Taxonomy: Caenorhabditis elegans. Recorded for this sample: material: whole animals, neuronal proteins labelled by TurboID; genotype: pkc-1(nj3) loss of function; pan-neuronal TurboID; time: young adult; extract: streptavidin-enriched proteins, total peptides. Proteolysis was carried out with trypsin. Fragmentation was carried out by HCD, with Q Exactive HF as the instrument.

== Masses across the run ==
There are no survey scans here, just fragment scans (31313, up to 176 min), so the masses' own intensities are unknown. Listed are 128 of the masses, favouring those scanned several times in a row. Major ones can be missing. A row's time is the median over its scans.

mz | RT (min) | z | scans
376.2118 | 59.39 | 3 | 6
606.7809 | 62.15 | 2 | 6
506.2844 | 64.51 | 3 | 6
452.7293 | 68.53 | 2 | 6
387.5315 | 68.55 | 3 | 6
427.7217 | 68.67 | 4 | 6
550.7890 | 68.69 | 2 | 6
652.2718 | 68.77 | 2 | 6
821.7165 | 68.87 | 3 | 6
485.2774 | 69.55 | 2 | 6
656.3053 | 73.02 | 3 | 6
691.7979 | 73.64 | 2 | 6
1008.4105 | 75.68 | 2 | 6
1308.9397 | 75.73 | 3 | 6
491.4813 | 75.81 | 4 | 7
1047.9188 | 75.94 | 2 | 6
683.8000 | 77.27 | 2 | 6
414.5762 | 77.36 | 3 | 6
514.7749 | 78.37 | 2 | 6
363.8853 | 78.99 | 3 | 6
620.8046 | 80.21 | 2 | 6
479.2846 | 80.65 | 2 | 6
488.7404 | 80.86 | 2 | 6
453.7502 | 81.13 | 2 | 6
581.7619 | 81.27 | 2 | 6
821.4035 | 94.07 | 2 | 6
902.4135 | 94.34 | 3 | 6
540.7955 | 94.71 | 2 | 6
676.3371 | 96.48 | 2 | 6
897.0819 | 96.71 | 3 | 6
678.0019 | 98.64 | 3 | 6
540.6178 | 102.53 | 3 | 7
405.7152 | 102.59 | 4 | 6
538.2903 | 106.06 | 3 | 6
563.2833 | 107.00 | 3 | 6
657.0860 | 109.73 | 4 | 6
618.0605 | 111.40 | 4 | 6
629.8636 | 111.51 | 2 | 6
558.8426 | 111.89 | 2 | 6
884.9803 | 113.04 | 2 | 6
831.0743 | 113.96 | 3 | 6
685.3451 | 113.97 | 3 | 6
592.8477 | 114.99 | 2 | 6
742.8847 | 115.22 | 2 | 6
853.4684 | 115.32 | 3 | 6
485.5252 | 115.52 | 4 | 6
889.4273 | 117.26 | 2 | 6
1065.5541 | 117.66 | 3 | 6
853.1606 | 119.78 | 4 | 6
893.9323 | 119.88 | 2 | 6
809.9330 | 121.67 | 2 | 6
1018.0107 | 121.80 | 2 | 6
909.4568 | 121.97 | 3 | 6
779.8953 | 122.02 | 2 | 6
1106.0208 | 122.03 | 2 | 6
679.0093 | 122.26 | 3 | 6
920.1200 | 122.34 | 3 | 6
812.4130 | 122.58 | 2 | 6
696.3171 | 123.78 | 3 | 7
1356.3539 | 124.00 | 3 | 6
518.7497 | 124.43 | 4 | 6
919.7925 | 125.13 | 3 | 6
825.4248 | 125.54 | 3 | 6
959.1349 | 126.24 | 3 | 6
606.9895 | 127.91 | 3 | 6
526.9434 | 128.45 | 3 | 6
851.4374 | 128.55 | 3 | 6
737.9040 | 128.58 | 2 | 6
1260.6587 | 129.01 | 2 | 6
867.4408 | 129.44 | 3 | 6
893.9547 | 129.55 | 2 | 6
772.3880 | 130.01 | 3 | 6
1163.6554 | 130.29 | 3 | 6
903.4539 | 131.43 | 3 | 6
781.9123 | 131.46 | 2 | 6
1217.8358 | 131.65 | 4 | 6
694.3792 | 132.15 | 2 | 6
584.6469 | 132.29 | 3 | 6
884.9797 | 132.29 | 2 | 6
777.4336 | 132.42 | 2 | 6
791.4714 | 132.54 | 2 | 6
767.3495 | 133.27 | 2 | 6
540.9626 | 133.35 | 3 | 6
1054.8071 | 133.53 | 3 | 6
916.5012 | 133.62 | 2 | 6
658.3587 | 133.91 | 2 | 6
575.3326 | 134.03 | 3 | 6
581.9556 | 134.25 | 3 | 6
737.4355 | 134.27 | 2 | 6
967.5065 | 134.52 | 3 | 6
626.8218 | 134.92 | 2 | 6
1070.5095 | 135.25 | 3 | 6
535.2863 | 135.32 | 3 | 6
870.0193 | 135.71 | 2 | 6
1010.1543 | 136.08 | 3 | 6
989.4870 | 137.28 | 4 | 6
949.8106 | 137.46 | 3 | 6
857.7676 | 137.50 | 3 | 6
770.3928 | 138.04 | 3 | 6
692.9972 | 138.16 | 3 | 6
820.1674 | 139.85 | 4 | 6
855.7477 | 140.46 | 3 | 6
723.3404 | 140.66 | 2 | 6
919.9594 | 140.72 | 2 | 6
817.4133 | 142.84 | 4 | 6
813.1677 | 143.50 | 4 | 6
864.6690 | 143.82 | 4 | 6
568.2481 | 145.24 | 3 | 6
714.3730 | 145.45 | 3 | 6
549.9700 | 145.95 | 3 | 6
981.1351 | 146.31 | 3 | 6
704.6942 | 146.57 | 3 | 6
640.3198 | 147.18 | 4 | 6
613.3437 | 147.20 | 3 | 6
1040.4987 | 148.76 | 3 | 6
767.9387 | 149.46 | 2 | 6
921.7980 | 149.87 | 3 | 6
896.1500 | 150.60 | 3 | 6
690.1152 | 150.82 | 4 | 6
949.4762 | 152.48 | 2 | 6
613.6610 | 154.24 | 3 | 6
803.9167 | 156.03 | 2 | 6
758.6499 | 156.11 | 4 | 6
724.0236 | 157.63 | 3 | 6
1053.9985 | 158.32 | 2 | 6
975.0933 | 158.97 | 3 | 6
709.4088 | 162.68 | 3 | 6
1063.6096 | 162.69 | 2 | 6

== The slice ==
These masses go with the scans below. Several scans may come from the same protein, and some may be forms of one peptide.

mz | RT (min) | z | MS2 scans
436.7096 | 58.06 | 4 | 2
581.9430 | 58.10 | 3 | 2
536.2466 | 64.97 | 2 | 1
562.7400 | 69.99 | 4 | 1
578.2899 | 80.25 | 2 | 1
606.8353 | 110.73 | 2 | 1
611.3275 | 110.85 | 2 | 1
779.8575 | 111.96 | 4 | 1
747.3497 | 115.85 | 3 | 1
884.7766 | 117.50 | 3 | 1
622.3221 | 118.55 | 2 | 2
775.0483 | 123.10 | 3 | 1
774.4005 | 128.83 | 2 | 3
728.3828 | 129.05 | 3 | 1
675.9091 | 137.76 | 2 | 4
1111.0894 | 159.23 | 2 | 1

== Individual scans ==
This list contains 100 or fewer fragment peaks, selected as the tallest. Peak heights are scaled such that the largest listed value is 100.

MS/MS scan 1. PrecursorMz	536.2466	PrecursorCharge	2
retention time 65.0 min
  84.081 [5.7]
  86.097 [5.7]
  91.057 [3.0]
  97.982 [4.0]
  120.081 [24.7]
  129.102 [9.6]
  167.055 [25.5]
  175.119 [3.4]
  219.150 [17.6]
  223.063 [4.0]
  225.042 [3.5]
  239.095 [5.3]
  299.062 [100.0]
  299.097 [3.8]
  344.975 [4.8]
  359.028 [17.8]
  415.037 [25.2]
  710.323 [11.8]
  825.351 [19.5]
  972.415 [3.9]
Rank 1: VFDGNNSYR (99%)
Source protein: Diacylglycerol kinase (dgk-1, Q17860)
Annotation: {"y1": 175.12, "y6": 710.32, "y7": 825.35, "y8": 972.42, "a2": 219.15, "imm. F": 120.08}

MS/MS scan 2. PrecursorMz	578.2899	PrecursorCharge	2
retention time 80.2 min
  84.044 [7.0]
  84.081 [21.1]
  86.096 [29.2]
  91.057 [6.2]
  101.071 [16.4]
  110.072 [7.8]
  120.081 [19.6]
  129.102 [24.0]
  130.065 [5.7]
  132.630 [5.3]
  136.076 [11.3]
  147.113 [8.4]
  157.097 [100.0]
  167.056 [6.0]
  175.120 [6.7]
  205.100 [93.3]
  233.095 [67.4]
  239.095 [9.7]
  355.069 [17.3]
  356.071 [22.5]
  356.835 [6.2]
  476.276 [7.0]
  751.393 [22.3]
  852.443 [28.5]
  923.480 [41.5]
Rank 1: TMATGAFETVK (99%)
Source protein: Putative complexin-1 (cpx-1, Q9GUM7)
Annotation: {"y1": 147.11, "y4": 476.28, "y7": 751.39, "y8": 852.44, "y9": 923.48, "b2": 233.10, "y1-H2O": 129.10, "a2": 205.10, "imm. E-H2O": 84.04, "imm. K-NH3": 84.08, "imm. F": 120.08}

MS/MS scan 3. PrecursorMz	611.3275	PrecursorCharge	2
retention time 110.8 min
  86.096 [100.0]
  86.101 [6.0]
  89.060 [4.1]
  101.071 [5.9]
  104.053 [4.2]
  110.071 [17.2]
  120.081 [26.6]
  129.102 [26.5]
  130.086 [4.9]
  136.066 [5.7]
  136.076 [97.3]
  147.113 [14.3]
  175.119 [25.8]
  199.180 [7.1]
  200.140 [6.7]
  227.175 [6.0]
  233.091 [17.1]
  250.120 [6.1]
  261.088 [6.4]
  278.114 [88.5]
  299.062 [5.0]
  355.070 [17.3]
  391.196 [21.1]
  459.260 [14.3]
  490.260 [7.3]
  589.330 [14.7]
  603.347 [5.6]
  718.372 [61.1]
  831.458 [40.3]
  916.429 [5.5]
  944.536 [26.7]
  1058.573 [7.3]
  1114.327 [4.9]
Rank 1: YNLIEVSLDR (99%)
Source protein: Diacylglycerol kinase (dgk-1, Q17860)
Annotation: {"y1": 175.12, "y4": 490.26, "y5": 589.33, "y6": 718.37, "y7": 831.46, "y8": 944.54, "y9": 1058.57, "b2": 278.11, "b3": 391.20, "b2-NH3": 261.09, "a2": 250.12, "LI-CO internal": 199.18, "LI internal": 227.18, "imm. L/I": 86.10, "imm. Y": 136.08}

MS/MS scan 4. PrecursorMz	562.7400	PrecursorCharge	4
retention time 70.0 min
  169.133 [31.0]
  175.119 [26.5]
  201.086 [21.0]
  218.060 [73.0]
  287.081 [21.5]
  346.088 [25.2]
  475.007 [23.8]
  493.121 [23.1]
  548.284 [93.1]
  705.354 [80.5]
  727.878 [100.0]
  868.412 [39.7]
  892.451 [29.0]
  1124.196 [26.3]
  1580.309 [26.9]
Rank 1: GC(cam)C(cam)DDDAPVSAHASKEPFER (90%)
Source protein: RAVE complex protein Rav1 C-terminal domain-containing protein (rbc-1, A0A4V0IKJ4)
Annotation: {"y1": 175.12, "y4": 548.28, "y7": 892.45, "y13 2+": 727.88, "b2": 218.06, "b4": 493.12, "DDD internal": 346.09}

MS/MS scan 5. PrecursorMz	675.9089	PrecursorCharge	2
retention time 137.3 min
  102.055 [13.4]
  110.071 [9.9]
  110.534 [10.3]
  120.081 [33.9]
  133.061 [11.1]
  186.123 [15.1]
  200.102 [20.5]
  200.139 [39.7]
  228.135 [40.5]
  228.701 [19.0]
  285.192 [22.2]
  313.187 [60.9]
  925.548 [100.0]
Rank 1: AGALIPLLDLAQR (90%)
Source protein: Probable NADH dehydrogenase [ubiquinone] flavoprotein 2, mitochondrial (nduv-2, Q20719)
Annotation: {"y8": 925.55, "b3": 200.10, "b4": 313.19, "a4": 285.19}

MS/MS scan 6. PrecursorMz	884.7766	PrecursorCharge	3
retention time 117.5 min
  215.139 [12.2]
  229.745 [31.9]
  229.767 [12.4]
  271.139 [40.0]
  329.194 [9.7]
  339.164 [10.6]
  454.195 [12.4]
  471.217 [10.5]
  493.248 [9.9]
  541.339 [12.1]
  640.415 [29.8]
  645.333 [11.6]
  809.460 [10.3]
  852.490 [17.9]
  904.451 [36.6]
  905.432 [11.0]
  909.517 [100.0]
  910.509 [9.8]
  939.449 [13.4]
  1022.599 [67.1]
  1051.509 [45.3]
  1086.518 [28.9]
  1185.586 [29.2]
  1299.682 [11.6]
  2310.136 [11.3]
Rank 1: GNVMVDPSATVGENC(cam)VIGPDVVIGPR (90%)
Source protein: Mannose-1-phosphate guanylyltransferase catalytic subunit beta (tag-335, A3QMC8)
Annotation: {"y3": 329.19, "y5": 541.34, "y6": 640.42, "y8": 852.49, "y9": 909.52, "y10": 1022.60, "b3": 271.14}

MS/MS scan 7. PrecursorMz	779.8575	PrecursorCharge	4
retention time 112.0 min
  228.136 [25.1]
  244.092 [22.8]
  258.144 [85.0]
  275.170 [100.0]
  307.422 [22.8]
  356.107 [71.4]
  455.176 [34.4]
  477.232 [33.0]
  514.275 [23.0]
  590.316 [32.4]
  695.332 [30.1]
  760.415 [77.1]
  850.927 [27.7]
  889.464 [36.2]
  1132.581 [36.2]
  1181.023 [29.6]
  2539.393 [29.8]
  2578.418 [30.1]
Rank 1: QDEVQIHC(cam)YDEYSAFVDKEGILSDQK (90%)
Source protein: Putative stoned B-like protein (unc-41, P90761)
Annotation: {"y2": 275.17, "y4": 477.23, "y5": 590.32, "y7": 760.42, "y8": 889.46, "y10": 1132.58, "b2": 244.09, "y2-NH3": 258.14, "b3-NH3": 356.11, "b4-NH3": 455.18, "b6-H2O": 695.33, "VQ internal": 228.14}

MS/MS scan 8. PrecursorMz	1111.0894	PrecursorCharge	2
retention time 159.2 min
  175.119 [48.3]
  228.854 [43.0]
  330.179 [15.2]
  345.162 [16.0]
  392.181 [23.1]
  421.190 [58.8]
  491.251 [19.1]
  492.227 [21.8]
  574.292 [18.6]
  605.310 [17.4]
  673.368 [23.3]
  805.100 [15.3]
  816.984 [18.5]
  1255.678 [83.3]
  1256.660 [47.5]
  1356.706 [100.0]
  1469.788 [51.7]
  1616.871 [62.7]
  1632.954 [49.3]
Rank 1: LFC(cam)LAFLTGSPVLEVGLNDR (90%)
Source protein: Putative stoned B-like protein (unc-41, P90761)
Annotation: {"y1": 175.12, "y5": 574.29, "y6": 673.37, "y12": 1255.68, "y13": 1356.71, "y14": 1469.79, "y15": 1616.87, "b3": 421.19, "b5": 605.31, "FC(cam)LA internal": 492.23}

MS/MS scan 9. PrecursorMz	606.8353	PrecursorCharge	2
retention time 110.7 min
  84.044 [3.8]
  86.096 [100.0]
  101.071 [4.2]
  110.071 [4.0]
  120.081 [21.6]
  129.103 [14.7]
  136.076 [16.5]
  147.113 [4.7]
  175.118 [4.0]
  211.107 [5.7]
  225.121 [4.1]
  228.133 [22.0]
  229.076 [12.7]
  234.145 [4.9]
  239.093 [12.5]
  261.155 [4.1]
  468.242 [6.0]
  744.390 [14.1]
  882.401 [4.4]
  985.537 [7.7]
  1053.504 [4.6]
Rank 1: INAGLYIFSSK (99%)
Source protein: Mannose-1-phosphate guanylyltransferase catalytic subunit beta (tag-335, A3QMC8)
Annotation: {"y1": 147.11, "y2": 234.15, "y4": 468.24, "y6": 744.39, "y9": 985.54, "b2": 228.13, "y1-H2O": 129.10, "b2-NH3": 211.11, "imm. L/I": 86.10, "imm. F": 120.08, "imm. Y": 136.08}

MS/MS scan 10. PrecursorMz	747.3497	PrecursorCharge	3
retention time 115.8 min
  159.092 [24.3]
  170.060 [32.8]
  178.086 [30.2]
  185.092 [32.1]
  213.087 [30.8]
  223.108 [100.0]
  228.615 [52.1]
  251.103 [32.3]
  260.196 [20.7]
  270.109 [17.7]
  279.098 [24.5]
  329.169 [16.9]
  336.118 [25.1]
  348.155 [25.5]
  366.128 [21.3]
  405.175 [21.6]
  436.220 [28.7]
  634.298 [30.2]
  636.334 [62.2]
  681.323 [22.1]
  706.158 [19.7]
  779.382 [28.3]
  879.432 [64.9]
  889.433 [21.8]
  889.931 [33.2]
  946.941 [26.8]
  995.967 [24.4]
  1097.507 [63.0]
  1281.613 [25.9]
Rank 1: YSPDGYYLALSGDRDC(cam)FIK (90%)
Source protein: RAVE complex protein Rav1 C-terminal domain-containing protein (rbc-1, A0A4V0IKJ4)
Annotation: {"y2": 260.20, "y9": 1097.51, "y11": 1281.61, "y13 2+": 779.38, "y15 2+": 889.43, "y16 2+": 946.94, "b2": 251.10, "b3": 348.16, "a2": 223.11, "PDG internal": 270.11, "DGY internal": 336.12, "y15 2+ isotope": 889.93}

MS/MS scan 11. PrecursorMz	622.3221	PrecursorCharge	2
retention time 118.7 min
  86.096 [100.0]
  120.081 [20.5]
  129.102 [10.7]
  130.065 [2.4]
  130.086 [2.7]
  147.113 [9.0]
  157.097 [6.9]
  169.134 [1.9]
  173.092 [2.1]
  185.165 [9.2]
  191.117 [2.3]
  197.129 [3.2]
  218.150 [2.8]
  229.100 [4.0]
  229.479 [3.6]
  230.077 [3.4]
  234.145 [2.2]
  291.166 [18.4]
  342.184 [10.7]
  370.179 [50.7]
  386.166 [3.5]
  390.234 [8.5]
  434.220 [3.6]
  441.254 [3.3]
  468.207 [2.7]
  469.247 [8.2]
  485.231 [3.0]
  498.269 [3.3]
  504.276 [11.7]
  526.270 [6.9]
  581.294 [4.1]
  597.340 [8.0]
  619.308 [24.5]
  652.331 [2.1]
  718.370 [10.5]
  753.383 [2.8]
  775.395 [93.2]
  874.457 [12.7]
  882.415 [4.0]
Rank 1: C(pyrocam)LLVGVDNVGSK (70%); anything else (30%)
Source protein: Large ribosomal subunit protein uL10 (rplp-0, Q93572), if the peptide is right
Annotation: {"y1": 147.11, "y2": 234.15, "y3": 291.17, "y4": 390.23, "y5": 504.28, "y6": 619.31, "y7": 718.37, "y8": 775.40, "y9": 874.46, "b3": 370.18, "b4": 469.25, "b5": 526.27, "y1-H2O": 129.10, "y1-NH3": 130.09, "a2": 229.10, "a3": 342.18, "a4": 441.25, "VG internal": 157.10, "DN internal": 230.08, "GVDN internal": 386.17, "imm. L/I": 86.10}

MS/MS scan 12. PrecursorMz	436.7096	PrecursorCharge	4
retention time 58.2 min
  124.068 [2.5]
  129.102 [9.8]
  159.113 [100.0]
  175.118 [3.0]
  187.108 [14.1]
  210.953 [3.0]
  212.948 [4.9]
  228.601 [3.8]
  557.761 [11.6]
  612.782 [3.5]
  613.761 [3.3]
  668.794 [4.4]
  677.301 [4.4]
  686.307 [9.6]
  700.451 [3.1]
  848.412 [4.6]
Rank 1: SVSVEQHEDSDRVEK (90%)
Source protein: Putative stoned B-like protein (unc-41, P90761)
Annotation: {"y7": 848.41, "y9 2+": 557.76, "y11 2+": 686.31, "b2": 187.11, "y1-H2O": 129.10, "y10-H2O 2+": 612.78, "y11-H2O 2+": 677.30, "a2": 159.11}

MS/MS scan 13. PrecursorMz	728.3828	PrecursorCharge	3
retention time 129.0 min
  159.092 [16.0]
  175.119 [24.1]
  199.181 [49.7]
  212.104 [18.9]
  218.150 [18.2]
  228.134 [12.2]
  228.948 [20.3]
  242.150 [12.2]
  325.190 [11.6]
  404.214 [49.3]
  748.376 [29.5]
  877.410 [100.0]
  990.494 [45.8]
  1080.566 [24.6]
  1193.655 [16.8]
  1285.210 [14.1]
Rank 1: LLGAVQASEPNLIEC(cam)AIGEAK (90%)
Source protein: Putative stoned B-like protein (unc-41, P90761)
Annotation: {"y2": 218.15, "y4": 404.21, "y8": 877.41, "y9": 990.49, "b11": 1080.57, "b12": 1193.66, "a2": 199.18, "PN internal": 212.10, "VQ internal": 228.13, "LGA internal": 242.15, "PNL internal": 325.19}

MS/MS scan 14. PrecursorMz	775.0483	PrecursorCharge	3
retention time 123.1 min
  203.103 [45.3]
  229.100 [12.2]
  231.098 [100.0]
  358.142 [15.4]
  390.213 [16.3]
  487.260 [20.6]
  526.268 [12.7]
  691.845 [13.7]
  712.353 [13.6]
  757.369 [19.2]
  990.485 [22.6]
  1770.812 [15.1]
Rank 1: TELPMEQLLNISSHDQPQSR (60%); anything else (40%)
Source protein: Diacylglycerol kinase (dgk-1, Q17860), if the peptide is right
Annotation: {"y3": 390.21, "y4": 487.26, "y17 2+": 990.49, "b2": 231.10, "a2": 203.10, "PM internal": 229.10, "PME internal": 358.14}

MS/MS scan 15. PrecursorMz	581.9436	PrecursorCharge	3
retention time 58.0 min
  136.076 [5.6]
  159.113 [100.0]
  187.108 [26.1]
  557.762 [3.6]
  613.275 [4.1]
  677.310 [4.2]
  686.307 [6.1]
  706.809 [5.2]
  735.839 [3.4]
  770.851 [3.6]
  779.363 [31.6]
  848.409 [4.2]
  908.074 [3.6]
The same neutral mass as scan 12, in a different charge state and at about the same time. The peaks in common include that scan's b2, y7, y9 2+ and y11 2+.
Rank 1: SVSVEQHEDSDRVEK (90%)
Source protein: Putative stoned B-like protein (unc-41, P90761)
Annotation: {"y7": 848.41, "y9 2+": 557.76, "y11 2+": 686.31, "y12 2+": 735.84, "y13 2+": 779.36, "b2": 187.11, "y11-H2O 2+": 677.31, "y13-NH3 2+": 770.85, "b6-NH3": 613.28, "a2": 159.11}

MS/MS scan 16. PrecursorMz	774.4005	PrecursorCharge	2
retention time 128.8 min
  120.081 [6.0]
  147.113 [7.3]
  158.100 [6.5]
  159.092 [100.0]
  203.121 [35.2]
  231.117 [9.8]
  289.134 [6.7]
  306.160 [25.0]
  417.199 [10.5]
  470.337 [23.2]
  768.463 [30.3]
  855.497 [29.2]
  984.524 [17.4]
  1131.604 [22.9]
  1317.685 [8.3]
Rank 1: MVWFESPSNPLLK (99%)
Source protein: Putative cystathionine gamma-lyase 2 (cth-2, P55216)
Annotation: {"y1": 147.11, "y4": 470.34, "y7": 768.46, "y8": 855.50, "y9": 984.52, "y10": 1131.60, "y11": 1317.69, "b2": 231.12, "b3": 417.20, "a2": 203.12, "imm. F": 120.08, "imm. W": 159.09}

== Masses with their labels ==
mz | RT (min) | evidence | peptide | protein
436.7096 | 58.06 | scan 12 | SVSVEQHEDSDRVEK | unc-41
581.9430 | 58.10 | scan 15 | SVSVEQHEDSDRVEK | unc-41
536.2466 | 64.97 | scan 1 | VFDGNNSYR | dgk-1
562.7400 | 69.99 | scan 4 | GC(cam)C(cam)DDDAPVSAHASKEPFER | rbc-1
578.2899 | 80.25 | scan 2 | TMATGAFETVK | cpx-1
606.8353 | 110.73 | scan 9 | INAGLYIFSSK | tag-335
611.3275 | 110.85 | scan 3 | YNLIEVSLDR | dgk-1
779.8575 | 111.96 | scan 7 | QDEVQIHC(cam)YDEYSAFVDKEGILSDQK | unc-41
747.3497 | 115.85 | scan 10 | YSPDGYYLALSGDRDC(cam)FIK | rbc-1
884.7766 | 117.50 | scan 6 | GNVMVDPSATVGENC(cam)VIGPDVVIGPR | tag-335
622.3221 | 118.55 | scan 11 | C(pyrocam)LLVGVDNVGSK (uncertain) | rplp-0, if the peptide is right
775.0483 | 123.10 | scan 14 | TELPMEQLLNISSHDQPQSR (uncertain) | dgk-1, if the peptide is right
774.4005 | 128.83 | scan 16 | MVWFESPSNPLLK | cth-2
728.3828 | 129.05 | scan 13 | LLGAVQASEPNLIEC(cam)AIGEAK | unc-41
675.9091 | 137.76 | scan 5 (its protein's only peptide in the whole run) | AGALIPLLDLAQR | nduv-2 (rests on one peptide)
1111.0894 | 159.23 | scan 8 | LFC(cam)LAFLTGSPVLEVGLNDR | unc-41

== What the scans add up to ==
- Scans 1 and 3: 2 peptides of Diacylglycerol kinase (dgk-1, Q17860). These scans cover residues 270-278 and 405-414 of its 952 residues. Scan 14 may belong here too.
- Scans 4 and 10: 2 peptides of RAVE complex protein Rav1 C-terminal domain-containing protein (rbc-1, A0A4V0IKJ4). These scans cover residues 187-205 and 1799-1818 of its 3029 residues.
- Scans 6 and 9: 2 peptides of Mannose-1-phosphate guanylyltransferase catalytic subunit beta (tag-335, A3QMC8). These scans cover residues 170-180 and 257-282 of its 365 residues.
- Scans 7, 8, 12, 13 and 15: 4 peptides of Putative stoned B-like protein (unc-41, P90761). These scans cover residues 1287-1312, 1317-1336, 1491-1511 and 1577-1591 of its 1693 residues.